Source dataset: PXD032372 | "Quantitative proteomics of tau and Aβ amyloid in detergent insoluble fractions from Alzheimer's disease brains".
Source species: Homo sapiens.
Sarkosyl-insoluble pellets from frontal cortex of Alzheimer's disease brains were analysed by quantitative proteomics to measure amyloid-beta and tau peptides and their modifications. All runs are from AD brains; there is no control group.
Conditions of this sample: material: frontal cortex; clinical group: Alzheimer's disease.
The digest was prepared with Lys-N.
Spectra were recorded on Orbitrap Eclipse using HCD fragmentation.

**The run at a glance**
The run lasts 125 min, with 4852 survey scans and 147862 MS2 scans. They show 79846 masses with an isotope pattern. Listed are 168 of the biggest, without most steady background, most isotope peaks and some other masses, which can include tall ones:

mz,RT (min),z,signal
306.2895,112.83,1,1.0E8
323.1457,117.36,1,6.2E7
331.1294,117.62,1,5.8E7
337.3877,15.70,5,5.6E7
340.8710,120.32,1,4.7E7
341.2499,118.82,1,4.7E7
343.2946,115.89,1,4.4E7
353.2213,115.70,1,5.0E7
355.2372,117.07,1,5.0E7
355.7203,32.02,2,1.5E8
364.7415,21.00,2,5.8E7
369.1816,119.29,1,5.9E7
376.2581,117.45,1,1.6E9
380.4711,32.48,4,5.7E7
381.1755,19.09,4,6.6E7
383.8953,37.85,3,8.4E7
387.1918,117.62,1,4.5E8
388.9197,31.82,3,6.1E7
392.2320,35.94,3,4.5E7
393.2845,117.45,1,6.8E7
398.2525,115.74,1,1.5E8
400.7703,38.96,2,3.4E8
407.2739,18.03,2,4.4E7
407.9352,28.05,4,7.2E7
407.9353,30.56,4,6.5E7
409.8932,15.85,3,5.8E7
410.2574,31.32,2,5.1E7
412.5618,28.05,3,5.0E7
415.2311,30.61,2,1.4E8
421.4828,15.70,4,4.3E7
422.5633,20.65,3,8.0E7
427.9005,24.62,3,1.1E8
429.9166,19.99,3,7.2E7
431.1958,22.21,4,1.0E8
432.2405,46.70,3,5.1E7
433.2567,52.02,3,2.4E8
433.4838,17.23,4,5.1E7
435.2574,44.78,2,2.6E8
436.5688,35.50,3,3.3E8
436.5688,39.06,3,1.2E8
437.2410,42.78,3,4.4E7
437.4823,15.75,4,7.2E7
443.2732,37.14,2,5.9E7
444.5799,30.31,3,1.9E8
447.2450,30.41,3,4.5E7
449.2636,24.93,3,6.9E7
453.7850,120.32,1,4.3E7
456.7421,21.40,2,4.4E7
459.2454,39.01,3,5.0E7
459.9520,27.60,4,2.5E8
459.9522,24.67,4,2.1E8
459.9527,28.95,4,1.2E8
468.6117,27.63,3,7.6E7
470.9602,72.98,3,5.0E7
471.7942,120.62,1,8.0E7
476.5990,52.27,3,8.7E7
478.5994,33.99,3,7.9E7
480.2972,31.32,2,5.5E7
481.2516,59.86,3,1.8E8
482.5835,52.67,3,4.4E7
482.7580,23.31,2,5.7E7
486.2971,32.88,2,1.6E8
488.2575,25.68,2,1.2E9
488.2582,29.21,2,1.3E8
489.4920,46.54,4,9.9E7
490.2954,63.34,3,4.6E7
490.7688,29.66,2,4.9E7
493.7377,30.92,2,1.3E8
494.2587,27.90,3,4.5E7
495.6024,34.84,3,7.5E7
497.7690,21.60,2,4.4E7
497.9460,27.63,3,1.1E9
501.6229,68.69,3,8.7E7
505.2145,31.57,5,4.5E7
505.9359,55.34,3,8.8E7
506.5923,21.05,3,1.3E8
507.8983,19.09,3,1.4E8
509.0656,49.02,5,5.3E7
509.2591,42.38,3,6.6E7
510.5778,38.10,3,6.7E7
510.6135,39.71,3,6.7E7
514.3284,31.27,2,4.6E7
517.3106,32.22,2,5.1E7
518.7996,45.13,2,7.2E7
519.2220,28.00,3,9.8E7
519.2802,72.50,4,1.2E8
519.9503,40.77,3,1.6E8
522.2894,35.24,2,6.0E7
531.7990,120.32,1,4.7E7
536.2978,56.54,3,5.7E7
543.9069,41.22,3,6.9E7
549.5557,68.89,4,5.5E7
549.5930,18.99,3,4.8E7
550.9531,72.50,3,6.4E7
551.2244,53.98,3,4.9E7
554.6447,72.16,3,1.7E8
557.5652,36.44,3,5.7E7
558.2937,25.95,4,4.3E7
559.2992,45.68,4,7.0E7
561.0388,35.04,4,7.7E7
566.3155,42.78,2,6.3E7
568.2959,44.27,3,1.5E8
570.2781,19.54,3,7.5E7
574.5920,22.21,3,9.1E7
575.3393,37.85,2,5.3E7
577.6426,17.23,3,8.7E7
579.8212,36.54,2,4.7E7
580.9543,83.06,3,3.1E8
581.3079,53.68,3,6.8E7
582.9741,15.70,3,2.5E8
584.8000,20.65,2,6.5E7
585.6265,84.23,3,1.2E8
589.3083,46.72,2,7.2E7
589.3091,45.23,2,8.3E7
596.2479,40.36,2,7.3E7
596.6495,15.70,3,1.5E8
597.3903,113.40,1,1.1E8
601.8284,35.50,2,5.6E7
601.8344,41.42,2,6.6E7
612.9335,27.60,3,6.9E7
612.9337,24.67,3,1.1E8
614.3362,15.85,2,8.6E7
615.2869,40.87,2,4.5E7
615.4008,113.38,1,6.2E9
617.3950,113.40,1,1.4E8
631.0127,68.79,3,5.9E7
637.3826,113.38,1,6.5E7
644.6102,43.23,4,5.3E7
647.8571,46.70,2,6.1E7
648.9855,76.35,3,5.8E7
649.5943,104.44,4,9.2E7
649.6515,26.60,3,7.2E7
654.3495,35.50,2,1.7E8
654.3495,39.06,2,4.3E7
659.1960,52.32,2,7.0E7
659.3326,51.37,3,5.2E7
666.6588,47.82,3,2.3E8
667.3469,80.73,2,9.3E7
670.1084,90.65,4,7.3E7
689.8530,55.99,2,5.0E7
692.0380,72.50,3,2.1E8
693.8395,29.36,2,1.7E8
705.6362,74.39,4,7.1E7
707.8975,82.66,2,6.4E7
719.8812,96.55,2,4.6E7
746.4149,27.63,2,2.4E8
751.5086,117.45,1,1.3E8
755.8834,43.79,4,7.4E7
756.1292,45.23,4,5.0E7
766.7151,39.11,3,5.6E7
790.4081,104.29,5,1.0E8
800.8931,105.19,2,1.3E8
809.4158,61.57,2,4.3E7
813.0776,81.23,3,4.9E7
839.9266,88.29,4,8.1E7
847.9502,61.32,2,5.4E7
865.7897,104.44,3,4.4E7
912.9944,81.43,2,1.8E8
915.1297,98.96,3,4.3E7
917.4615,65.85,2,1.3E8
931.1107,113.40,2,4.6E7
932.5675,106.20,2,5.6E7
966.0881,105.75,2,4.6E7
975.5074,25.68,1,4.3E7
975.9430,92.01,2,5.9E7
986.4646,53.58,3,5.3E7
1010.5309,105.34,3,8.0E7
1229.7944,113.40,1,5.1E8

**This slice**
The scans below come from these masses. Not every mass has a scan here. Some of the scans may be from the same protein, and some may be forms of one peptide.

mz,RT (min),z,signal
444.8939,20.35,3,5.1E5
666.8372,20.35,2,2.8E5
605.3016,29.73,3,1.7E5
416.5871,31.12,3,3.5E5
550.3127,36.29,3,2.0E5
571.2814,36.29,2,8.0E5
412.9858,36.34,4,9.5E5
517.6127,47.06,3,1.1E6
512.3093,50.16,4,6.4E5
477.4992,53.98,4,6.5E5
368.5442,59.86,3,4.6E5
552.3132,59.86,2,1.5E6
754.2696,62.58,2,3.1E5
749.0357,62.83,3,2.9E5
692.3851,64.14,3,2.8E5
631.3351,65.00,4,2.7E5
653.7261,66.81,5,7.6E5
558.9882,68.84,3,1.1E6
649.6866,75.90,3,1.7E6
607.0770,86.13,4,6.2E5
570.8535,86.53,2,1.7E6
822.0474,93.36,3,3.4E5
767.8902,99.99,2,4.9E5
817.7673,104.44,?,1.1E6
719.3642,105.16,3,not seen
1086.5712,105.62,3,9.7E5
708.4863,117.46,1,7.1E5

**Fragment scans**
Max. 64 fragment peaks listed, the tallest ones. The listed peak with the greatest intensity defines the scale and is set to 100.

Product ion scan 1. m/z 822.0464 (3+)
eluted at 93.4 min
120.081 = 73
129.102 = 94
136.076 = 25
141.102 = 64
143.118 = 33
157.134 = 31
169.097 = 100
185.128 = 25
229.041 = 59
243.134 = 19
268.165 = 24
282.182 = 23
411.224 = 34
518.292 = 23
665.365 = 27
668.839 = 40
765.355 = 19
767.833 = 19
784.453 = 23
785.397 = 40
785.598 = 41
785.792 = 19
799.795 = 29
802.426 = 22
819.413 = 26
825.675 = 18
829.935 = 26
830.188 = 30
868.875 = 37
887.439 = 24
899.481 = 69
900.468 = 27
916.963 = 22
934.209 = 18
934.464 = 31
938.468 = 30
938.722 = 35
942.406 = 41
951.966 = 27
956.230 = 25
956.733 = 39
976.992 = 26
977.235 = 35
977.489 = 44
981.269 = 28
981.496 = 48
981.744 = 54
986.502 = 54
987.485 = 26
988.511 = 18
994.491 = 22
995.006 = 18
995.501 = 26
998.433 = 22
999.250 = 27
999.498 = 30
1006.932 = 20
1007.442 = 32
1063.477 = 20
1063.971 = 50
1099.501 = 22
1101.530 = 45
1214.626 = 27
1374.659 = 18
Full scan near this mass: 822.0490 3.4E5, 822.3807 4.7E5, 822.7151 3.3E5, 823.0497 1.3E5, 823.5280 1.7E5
What each peak is: 518.29 y4, 665.37 y5, 802.43 y6, 899.48 y7, 986.50 y8, 1101.53 y9, 1214.63 y10, 1374.66 y11, 767.83 y12++, 868.88 y14++, 942.41 y15++, 1006.93 y16++, 1063.48 y17++, 268.17 b3, 785.40 y6-NH3, 998.43 y16-NH3++, 143.12 a2, 282.18 internal-LPA, 411.22 internal-PALE, 120.08 F immonium, 1007.44 y16++ isotope
Peptide matches:
* GLPALEFSDC[Carbamidomethyl]C[Carbamidomethyl]LDSPHFRETL	confident, 99%

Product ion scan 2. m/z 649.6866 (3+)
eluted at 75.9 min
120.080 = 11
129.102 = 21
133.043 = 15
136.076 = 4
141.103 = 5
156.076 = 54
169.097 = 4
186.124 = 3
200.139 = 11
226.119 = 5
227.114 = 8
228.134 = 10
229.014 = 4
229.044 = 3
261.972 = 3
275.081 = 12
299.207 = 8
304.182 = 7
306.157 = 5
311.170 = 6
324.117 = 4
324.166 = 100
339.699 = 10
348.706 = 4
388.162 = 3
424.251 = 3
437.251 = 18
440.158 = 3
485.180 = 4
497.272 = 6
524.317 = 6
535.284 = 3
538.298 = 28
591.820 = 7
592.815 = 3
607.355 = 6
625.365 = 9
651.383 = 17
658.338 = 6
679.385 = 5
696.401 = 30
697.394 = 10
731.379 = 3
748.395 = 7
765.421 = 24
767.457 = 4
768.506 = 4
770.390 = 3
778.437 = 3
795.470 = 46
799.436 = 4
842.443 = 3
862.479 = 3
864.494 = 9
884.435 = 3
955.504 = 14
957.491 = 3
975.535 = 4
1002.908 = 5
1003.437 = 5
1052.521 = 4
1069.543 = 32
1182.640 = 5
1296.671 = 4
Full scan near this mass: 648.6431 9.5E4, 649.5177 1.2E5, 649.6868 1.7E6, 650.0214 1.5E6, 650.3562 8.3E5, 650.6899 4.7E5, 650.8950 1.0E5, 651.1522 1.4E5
What each peak is: 156.08 y1, 227.11 y2, 324.17 y3, 437.25 y4, 538.30 y5, 651.38 y6, 765.42 y7, 186.12 b2, 299.21 b3, 524.32 b5, 625.37 b6, 696.40 b7, 348.71 b7++, 795.47 b8, 955.50 b9, 1069.54 b10, 1182.64 b11, 591.82 b11++, 1296.67 b12, 306.16 y3-H2O, 748.40 y7-NH3, 975.54 y9-NH3, 169.10 b2-NH3, 141.10 b3-H2O++, 607.36 b6-H2O, 304.18 b6-H2O++, 679.39 b7-NH3, 339.70 b7-H2O++, 778.44 b8-NH3, 1052.52 b10-NH3, 200.14 internal-NL-CO, 226.12 internal-PQ, 228.13 internal-NL, 275.08 internal-C[Carbamidomethyl]N, 388.16 internal-C[Carbamidomethyl]NL, 497.27 internal-PQTAV, 133.04 C(cam) immonium
Peptide matches:
* KGLPQTAVC[Carbamidomethyl]NLNITLPAH	confident, 99%

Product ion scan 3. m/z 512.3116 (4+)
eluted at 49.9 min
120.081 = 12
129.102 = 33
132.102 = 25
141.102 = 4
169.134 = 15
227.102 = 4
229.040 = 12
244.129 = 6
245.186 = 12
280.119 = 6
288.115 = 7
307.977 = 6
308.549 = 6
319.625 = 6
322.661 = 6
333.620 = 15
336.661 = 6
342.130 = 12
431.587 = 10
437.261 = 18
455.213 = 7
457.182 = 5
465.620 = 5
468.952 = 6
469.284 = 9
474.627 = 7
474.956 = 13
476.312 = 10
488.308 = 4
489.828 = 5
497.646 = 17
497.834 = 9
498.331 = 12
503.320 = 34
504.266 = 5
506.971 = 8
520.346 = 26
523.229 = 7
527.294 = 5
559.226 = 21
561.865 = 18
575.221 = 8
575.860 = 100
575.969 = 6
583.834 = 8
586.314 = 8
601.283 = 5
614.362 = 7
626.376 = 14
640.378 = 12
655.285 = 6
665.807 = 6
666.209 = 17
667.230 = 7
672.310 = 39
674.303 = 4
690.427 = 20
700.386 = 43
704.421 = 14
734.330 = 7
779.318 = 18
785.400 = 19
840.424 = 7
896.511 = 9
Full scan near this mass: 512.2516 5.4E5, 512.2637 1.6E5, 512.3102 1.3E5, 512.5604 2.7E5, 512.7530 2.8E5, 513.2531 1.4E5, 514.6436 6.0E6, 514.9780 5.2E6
What each peak is: 488.31 y4, 700.39 y6, 896.51 y8, 476.31 b8++, 575.86 b10++, 129.10 y1-H2O, 503.32 b9-NH3++, 342.13 internal-PDE, 455.21 internal-PDEI
Peptide matches:
* KRIRVGLQAQPVPDEIVK	possible, 60%

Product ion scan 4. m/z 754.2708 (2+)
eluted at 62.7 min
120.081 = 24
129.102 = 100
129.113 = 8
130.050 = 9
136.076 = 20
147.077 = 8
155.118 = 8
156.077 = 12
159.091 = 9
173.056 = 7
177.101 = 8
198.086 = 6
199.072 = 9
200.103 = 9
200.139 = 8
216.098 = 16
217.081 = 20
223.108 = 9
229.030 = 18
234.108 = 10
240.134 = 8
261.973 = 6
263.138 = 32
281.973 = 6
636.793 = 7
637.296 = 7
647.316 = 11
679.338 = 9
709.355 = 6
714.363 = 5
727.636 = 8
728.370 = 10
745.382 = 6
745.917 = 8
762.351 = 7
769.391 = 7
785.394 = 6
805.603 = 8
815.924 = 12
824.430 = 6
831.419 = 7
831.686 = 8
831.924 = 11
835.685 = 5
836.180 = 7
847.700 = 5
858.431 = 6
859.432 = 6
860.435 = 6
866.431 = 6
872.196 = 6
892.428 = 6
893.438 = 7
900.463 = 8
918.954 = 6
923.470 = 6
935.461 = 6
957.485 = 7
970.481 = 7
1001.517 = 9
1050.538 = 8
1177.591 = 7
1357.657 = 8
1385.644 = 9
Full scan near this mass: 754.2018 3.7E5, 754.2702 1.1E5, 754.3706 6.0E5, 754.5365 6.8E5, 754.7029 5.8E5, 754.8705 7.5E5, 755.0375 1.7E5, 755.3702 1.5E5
What each peak is: no assignments
Peptide matches: not identified

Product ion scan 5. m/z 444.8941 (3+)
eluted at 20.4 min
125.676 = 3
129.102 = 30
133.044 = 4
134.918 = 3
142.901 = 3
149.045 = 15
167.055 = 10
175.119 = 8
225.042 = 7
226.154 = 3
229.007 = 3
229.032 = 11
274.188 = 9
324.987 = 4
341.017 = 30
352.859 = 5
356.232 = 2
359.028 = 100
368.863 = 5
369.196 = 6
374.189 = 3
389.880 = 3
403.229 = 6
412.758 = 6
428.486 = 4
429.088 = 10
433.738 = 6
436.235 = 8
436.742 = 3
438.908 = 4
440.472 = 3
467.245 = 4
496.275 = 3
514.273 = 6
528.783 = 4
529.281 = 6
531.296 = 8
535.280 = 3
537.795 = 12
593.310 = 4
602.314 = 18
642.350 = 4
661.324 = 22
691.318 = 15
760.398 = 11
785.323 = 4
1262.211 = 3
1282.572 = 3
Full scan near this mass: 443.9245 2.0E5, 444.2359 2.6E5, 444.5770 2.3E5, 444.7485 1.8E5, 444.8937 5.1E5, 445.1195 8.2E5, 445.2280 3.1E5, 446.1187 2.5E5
What each peak is: 175.12 y1, 274.19 y2, 403.23 y3, 531.30 y4, 691.32 y5, 356.23 b3, 642.35 b6, 133.04 C(cam) immonium
Peptide matches:
* KNLSAQC[Carbamidomethyl]QEVR	probable, 90%

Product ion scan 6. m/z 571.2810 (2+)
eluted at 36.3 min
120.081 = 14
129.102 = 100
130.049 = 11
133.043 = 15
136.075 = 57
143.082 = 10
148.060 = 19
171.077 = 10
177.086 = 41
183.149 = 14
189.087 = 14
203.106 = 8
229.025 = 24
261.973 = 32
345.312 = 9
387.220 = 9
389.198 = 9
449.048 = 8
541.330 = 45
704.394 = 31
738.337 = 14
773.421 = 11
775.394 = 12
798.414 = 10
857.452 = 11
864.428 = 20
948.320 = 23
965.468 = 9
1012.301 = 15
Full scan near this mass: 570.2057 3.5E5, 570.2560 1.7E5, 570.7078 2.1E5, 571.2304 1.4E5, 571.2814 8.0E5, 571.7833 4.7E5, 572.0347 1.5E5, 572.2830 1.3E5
What each peak is: 177.09 y2, 541.33 b5, 704.39 b6, 864.43 b7, 965.47 b8, 133.04 C(cam) immonium, 136.08 Y immonium
Peptide matches:
* KVIEAYC[Carbamidomethyl]TSA	probable, 90%

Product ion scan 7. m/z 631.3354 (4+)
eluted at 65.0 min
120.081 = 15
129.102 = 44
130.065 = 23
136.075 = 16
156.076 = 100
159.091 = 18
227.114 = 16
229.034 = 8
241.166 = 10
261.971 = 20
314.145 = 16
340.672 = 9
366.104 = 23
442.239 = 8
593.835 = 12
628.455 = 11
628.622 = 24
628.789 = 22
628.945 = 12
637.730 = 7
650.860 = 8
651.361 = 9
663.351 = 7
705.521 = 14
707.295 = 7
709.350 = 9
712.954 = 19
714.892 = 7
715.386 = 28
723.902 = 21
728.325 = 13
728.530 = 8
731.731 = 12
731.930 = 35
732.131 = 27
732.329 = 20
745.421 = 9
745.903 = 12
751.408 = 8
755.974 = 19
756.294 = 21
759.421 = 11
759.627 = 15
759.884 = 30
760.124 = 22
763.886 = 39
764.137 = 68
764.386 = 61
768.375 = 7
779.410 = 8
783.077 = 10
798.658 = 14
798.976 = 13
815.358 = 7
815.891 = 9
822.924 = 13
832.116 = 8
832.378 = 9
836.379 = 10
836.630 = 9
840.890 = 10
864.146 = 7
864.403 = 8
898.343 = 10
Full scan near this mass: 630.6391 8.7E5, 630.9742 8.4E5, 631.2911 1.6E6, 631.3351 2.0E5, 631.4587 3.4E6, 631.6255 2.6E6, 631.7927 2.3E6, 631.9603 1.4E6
What each peak is: 714.89 y13++, 822.92 y15++, 340.67 b6++, 779.41 b7, 129.10 y1-H2O, 751.41 a7
Peptide matches:
* KEGHVEVVSELLQREANVDAATK	possible, 60%

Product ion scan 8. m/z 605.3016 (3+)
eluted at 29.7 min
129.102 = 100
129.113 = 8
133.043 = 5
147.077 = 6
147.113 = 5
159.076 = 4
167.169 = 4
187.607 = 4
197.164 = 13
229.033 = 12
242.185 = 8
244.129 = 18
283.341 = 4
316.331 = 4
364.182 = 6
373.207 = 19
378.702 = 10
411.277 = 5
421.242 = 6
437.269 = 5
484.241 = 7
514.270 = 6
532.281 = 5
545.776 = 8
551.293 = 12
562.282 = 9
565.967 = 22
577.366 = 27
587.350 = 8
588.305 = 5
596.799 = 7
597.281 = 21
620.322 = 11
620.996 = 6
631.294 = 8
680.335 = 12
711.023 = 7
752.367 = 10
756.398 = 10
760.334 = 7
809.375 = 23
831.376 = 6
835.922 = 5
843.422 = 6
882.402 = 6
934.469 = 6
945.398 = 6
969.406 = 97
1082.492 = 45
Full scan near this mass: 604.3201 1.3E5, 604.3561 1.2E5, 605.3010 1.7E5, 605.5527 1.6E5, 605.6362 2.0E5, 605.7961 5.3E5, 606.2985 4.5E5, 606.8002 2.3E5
What each peak is: 147.11 y1, 373.21 y3, 631.29 y5, 760.33 y6, 831.38 y7, 945.40 y8, 514.27 b4, 756.40 b6, 378.70 b6++, 129.10 y1-H2O, 484.24 y4-H2O, 129.11 R immonium
Peptide matches:
* KNRDLEINAEEEPEK	probable, 90%
Probably mixed in: KIC[Carbamidomethyl]EEAFARS [z=2] - 242.19 b2, 551.29 y5, 680.34 y6, 809.38 y7, 969.41 y8, 1082.49 y9

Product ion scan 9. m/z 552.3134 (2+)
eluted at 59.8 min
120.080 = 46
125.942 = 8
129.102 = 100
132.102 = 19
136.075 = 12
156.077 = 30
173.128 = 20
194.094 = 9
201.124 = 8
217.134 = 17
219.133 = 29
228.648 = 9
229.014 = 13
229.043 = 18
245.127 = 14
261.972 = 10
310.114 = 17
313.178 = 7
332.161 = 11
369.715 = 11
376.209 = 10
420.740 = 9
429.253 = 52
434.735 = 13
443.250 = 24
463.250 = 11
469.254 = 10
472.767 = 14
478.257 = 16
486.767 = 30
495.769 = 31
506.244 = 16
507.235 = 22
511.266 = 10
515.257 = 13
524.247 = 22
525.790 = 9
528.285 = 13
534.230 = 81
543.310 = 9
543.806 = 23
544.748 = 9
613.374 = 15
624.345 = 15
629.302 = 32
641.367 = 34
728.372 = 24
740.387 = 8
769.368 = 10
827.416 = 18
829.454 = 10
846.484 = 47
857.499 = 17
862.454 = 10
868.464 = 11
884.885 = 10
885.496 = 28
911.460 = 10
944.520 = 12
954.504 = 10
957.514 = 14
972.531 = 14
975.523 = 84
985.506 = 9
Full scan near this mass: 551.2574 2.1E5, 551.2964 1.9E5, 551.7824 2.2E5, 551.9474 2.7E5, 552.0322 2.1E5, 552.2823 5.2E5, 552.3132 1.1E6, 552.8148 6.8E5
What each peak is: 132.10 y1, 219.13 y2, 463.25 y4, 846.48 y7, 975.52 y8, 528.29 b4, 641.37 b5, 369.72 b6++, 885.50 b7, 443.25 b7++, 972.53 b8, 486.77 b8++, 201.12 y2-H2O, 829.45 y7-NH3, 957.51 y8-H2O, 511.27 b4-NH3, 624.35 b5-NH3, 868.46 b7-NH3, 434.74 b7-NH3++, 954.50 b8-H2O, 478.26 b8-NH3++, 613.37 a5, 857.50 a7, 543.31 precursor-H2O++, 543.81 precursor-NH3++, 217.13 internal-PF-CO, 245.13 internal-PF, 332.16 internal-PFS, 120.08 F immonium
Peptide matches:
* KENRLPFSI	confident, 99%

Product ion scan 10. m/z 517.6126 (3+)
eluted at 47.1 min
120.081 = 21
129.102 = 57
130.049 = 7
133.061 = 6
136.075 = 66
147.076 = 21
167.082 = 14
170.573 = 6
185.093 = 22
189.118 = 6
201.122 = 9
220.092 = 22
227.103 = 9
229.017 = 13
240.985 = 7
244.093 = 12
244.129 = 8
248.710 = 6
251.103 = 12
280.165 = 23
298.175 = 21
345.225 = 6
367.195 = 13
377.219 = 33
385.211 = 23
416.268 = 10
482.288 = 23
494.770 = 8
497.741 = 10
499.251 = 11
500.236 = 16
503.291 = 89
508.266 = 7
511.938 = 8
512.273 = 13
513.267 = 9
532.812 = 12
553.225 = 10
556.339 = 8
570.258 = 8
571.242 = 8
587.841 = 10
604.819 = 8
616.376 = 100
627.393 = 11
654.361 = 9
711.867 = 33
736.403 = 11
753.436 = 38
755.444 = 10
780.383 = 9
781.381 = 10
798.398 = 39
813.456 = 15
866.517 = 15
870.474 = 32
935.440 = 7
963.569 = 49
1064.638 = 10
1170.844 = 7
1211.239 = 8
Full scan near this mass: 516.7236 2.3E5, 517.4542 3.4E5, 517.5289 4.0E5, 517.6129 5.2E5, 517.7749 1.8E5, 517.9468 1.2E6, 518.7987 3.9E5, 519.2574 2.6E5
What each peak is: 345.23 y3, 503.29 y5, 616.38 y6, 753.44 y7, 377.22 y7++, 866.52 y8, 963.57 y9, 482.29 y9++, 532.81 y10++, 654.36 y12++, 711.87 y13++, 244.13 b2, 798.40 b7, 736.40 y7-NH3, 587.84 y11-H2O++, 227.10 b2-NH3, 570.26 b5-H2O, 571.24 b5-NH3, 780.38 b7-H2O, 781.38 b7-NH3, 511.94 precursor-NH3+++, 201.12 internal-IS, 244.09 internal-DQ, 512.27 precursor-NH3+++ isotope
Peptide matches:
* KDDQTPLHISARLG	confident, 99%

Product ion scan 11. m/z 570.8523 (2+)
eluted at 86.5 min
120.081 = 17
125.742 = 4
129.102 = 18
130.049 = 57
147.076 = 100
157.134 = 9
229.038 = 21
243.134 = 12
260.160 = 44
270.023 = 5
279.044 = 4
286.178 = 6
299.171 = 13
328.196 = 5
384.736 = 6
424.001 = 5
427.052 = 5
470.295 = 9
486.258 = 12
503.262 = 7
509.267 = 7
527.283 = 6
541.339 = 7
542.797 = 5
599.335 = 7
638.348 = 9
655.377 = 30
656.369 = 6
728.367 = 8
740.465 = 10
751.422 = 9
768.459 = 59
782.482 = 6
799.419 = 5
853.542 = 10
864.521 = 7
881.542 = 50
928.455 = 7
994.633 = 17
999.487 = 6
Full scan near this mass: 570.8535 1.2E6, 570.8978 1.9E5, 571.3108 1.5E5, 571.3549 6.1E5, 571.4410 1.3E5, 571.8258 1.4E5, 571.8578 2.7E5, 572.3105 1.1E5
What each peak is: 147.08 y1, 260.16 y2, 470.30 b4, 541.34 b5, 655.38 b6, 328.20 b6++, 768.46 b7, 384.74 b7++, 881.54 b8, 994.63 b9, 130.05 y1-NH3, 243.13 y2-NH3, 638.35 b6-NH3, 751.42 b7-NH3, 864.52 b8-NH3, 740.47 a7, 299.17 internal-ANL
Peptide matches:
* KLEVANLLLQ	confident, 99%

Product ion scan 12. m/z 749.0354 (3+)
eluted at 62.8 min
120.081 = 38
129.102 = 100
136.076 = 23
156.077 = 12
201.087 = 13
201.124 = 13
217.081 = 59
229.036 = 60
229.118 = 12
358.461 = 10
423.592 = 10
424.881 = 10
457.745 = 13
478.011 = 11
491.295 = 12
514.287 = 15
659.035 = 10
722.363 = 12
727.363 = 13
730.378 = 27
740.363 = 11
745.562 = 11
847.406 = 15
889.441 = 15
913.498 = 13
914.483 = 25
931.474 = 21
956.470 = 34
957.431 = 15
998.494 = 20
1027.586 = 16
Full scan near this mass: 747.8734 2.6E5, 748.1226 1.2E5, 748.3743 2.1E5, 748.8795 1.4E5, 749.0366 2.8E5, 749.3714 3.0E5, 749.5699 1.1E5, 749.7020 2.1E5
What each peak is: 730.38 b7, 914.48 b9, 457.75 b9++, 1027.59 b10, 514.29 b10++, 956.47 b18++, 217.08 y2-H2O
Peptide matches:
* KDDTKAAALLLQNDNNADVES	possible, 60%

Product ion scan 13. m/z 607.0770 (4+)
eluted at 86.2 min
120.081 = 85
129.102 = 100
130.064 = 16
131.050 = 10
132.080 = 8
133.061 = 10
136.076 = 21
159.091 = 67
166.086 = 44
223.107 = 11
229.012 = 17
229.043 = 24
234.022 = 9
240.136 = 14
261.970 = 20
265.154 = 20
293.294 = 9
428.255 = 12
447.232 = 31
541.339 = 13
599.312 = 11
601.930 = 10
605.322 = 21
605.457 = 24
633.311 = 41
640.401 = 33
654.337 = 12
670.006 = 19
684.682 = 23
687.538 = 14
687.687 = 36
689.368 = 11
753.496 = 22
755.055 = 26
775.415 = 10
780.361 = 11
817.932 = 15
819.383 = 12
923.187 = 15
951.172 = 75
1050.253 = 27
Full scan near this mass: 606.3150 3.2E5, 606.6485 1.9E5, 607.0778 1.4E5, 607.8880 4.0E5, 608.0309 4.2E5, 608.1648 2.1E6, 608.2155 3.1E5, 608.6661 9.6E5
What each peak is: 133.06 y1, 447.23 y4, 633.31 y5, 819.38 y6, 780.36 y12++, 428.26 b4, 541.34 b5, 640.40 b6, 753.50 b7, 689.37 b17+++, 159.09 W immonium
Peptide matches:
* KGEILVIIEKPEEQWWSARN	confident, 99%

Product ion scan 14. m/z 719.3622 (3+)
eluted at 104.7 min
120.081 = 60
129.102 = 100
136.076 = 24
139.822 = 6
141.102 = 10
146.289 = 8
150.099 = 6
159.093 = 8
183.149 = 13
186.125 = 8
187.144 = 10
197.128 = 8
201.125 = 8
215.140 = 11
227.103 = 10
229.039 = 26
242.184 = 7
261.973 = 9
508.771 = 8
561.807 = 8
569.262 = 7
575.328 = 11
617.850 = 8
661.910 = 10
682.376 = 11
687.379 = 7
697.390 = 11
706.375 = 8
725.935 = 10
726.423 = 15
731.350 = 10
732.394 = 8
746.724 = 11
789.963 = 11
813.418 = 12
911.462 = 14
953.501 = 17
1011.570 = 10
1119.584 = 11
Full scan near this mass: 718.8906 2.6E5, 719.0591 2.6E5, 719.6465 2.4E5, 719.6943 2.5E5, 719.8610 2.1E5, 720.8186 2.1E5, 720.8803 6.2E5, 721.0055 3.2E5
What each peak is: no assignments
Peptide matches: none found

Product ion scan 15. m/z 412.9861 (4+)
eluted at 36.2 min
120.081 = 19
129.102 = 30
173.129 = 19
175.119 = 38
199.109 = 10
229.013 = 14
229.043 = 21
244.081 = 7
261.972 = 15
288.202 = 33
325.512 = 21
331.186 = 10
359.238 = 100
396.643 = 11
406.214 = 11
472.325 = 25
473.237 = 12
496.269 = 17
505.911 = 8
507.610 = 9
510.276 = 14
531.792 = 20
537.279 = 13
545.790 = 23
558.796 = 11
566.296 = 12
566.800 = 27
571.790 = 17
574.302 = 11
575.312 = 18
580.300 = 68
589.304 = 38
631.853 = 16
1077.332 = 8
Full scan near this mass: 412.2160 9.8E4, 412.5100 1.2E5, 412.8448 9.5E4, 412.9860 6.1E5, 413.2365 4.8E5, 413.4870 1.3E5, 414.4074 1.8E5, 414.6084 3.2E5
What each peak is: 175.12 y1, 288.20 y2, 359.24 y3, 472.33 y4, 507.61 y13+++, 510.28 b8++, 545.79 b9++, 589.30 b10++, 537.28 b9-NH3++, 580.30 b10-H2O++, 120.08 F immonium
Peptide matches:
* KTDRRQSFASLALR	confident, 99%

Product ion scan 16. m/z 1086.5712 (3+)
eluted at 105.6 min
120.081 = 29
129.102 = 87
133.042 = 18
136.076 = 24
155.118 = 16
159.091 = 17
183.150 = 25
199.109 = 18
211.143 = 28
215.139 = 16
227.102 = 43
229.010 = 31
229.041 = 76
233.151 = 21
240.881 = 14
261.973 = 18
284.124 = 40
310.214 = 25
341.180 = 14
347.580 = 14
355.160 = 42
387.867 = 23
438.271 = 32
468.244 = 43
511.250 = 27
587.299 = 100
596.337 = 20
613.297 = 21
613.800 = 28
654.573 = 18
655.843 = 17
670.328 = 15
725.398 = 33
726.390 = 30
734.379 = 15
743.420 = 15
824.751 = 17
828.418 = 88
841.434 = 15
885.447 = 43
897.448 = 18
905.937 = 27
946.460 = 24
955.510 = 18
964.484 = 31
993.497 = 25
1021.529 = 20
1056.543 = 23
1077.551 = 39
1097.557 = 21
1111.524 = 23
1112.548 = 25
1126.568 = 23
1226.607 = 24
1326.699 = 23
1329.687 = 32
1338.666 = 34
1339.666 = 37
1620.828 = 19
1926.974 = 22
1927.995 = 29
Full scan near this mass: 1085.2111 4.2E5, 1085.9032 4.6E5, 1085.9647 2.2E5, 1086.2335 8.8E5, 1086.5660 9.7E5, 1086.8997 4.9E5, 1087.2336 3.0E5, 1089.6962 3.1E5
What each peak is: 233.15 y2, 587.30 y6, 734.38 y7, 1329.69 y13, 828.42 b7, 885.45 b8, 1111.52 b10, 613.30 b12++, 1338.67 b13, 726.39 b14++, 1926.97 b19, 215.14 y2-H2O, 120.08 b2-H2O++, 964.48 b9-H2O, 905.94 b18-NH3++, 1326.70 b26-NH3++, 284.12 internal-GPE, 310.21 internal-VPL, 355.16 internal-PEGA, 438.27 internal-PLVQ, 468.24 internal-PEGAL, 596.34 internal-PLVQAS, 613.80 b12++ isotope, 1339.67 b13 isotope
Peptide matches:
* KQESNQIGPEGGILSSTTVPLVQASFPEGALT at M+2	probable, 90%

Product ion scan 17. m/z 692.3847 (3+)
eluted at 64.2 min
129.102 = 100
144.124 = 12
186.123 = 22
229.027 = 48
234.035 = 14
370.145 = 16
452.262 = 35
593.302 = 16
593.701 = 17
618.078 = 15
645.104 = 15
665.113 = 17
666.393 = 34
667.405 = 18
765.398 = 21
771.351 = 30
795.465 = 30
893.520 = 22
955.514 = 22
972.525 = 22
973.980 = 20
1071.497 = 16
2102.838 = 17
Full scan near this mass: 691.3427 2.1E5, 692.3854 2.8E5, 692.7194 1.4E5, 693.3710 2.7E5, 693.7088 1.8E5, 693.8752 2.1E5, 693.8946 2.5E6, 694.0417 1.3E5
Against scan 2, the neutral mass is about 128.09 Da heavier. Shared peaks include that scan's b2 and b8. Moved by the same mass: that scan's y3 to 452.26 (y4 here), y5 to 666.39 (y6 here), y7 to 893.52 (y8 here).
What each peak is: 452.26 y4, 666.39 y6, 893.52 y8, 186.12 b2, 795.47 b8, 129.10 y1-H2O
Peptide matches:
* KGLPQTAVC[Carbamidomethyl]NLNITLPAHK	probable, 90%

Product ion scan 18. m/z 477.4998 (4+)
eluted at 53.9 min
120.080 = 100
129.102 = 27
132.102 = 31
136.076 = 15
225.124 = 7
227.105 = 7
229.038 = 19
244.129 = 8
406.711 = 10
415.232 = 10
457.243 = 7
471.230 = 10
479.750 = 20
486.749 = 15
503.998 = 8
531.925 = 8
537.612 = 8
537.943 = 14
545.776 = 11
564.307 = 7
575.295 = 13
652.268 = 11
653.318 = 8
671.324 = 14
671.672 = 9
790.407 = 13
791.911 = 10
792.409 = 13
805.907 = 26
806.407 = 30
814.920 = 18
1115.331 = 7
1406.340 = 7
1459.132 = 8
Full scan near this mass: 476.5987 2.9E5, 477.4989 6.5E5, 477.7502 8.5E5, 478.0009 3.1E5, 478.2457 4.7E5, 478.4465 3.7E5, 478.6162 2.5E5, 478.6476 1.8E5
What each peak is: 132.10 y1, 415.23 b7++, 479.75 b8++, 814.92 b14++, 406.71 b7-NH3++, 471.23 b8-NH3++, 805.91 b14-H2O++, 806.41 b14-NH3++, 120.08 F immonium
Peptide matches:
* KIRDTSQEPC[Carbamidomethyl]GRLSFL	probable, 90%

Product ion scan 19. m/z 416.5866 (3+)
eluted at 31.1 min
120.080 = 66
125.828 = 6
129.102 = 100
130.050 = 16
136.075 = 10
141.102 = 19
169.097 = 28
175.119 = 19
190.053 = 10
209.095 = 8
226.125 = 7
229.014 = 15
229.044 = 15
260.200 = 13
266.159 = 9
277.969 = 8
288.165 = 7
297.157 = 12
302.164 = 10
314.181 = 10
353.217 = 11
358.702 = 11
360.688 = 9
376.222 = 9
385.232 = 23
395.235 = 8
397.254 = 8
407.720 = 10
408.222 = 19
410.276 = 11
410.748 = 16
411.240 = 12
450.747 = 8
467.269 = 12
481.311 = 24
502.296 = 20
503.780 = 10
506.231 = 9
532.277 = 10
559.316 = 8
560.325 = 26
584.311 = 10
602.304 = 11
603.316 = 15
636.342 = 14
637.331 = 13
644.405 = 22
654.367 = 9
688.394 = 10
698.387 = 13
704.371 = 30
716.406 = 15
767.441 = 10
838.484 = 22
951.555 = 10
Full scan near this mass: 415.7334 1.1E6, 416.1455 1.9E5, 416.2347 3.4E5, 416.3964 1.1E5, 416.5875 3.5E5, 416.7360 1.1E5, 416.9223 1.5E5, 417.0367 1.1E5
What each peak is: 260.20 y2, 397.25 y3, 654.37 y5, 767.44 y6, 838.48 y7, 951.56 y8, 560.33 y10++, 410.28 b4, 481.31 b5, 636.34 y5-H2O, 637.33 y5-NH3, 353.22 b7-NH3++
Peptide matches:
* KPAIALQEHKL	confident, 99%

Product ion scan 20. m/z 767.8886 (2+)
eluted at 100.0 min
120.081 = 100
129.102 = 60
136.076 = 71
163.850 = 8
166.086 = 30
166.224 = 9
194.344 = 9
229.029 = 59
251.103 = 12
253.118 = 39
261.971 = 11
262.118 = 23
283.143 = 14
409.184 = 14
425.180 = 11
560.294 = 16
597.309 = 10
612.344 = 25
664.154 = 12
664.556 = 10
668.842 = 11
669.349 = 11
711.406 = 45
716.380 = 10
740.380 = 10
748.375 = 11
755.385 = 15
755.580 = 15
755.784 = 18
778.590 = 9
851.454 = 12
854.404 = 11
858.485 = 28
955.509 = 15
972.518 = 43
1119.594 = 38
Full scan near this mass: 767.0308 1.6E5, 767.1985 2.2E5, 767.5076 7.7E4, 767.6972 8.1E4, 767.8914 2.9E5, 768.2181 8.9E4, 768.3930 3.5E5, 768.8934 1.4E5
What each peak is: 166.09 y1, 253.12 y2, 612.34 b6, 711.41 b7, 858.49 b8, 972.52 b9, 1119.59 b10, 560.29 b10++, 955.51 b9-NH3, 251.10 internal-YS, 262.12 internal-FN, 409.18 internal-FNF, 425.18 internal-NFY, 120.08 F immonium, 136.08 Y immonium
Peptide matches:
* KGGQQLVFNFYSF	confident, 99%

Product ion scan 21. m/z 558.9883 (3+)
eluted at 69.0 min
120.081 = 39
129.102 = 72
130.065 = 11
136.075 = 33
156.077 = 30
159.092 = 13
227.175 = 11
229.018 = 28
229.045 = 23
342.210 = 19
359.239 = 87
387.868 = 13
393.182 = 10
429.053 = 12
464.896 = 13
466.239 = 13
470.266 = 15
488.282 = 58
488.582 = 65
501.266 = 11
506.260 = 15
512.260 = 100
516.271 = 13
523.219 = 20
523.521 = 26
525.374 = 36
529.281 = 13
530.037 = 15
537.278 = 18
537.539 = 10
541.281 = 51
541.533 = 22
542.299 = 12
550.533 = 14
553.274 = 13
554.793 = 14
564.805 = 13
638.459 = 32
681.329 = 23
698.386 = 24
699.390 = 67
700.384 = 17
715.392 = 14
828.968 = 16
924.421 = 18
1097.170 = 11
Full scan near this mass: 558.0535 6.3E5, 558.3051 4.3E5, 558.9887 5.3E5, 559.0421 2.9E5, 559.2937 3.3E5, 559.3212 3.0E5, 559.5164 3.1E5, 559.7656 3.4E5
What each peak is: 466.24 y5, 553.27 y6, 681.33 y8, 924.42 y10, 525.37 b5, 638.46 b6, 715.39 y15-H2O++
Peptide matches:
* KVALLLLDQGASPHAAA	probable, 90%

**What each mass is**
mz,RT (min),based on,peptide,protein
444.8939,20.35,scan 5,KNLSAQC[Carbamidomethyl]QEVR,ARHGEF7
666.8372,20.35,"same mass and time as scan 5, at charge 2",KNLSAQC[Carbamidomethyl]QEVR,ARHGEF7
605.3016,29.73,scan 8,KNRDLEINAEEEPEK,ANK3
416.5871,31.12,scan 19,KPAIALQEHKL,ANK3
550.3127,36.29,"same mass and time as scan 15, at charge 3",KTDRRQSFASLALR,ANK3
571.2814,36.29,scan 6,KVIEAYC[Carbamidomethyl]TSA,ARHGEF7 (or a close relative)
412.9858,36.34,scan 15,KTDRRQSFASLALR,ANK3
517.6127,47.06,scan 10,KDDQTPLHISARLG,ANK3
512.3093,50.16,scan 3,KRIRVGLQAQPVPDEIVK (uncertain),"ANK3, if the peptide is right"
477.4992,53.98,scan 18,KIRDTSQEPC[Carbamidomethyl]GRLSFL,ANK3
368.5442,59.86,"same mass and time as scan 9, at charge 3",KENRLPFSI,ANK3
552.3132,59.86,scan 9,KENRLPFSI,ANK3
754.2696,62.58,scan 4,unlabelled,-
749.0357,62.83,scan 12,KDDTKAAALLLQNDNNADVES (uncertain),"ANK3, if the peptide is right"
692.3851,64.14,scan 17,KGLPQTAVC[Carbamidomethyl]NLNITLPAHK,ANK3
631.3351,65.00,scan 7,KEGHVEVVSELLQREANVDAATK (uncertain),"ANK3, if the peptide is right"
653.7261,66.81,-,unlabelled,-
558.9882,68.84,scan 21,KVALLLLDQGASPHAAA,ANK3
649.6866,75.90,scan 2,KGLPQTAVC[Carbamidomethyl]NLNITLPAH,ANK3
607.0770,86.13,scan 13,KGEILVIIEKPEEQWWSARN,CRKL
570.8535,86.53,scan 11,KLEVANLLLQ,ANK3
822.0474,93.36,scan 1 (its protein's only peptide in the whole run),GLPALEFSDC[Carbamidomethyl]C[Carbamidomethyl]LDSPHFRETL,ARHGAP26 (rests on one peptide)
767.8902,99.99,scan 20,KGGQQLVFNFYSF,ANK3
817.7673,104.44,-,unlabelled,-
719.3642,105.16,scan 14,unlabelled,-
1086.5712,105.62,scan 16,KQESNQIGPEGGILSSTTVPLVQASFPEGALT at M+2,ANK3
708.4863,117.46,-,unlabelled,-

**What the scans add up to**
- Scans 2, 8, 9, 10, 11, 15, 16, 17, 18, 19, 20 and 21: 12 peptides of Ankyrin-3 (ANK3, Q12955). These scans cover residues 10-24, 497-510, 577-586, 612-628, 1141-1172, 1378-1415, 1422-1440, 1453-1466 and 2069-2079 of its 4377 residues. Scans 3, 7 and 12 may belong here too.
- Scans 5 and 6: 2 peptides of Rho guanine nucleotide exchange factor 7 (ARHGEF7, Q14155). These scans cover residues 442-452 and 715-724 of its 803 residues. 1 of the peptides could also come from a close relative.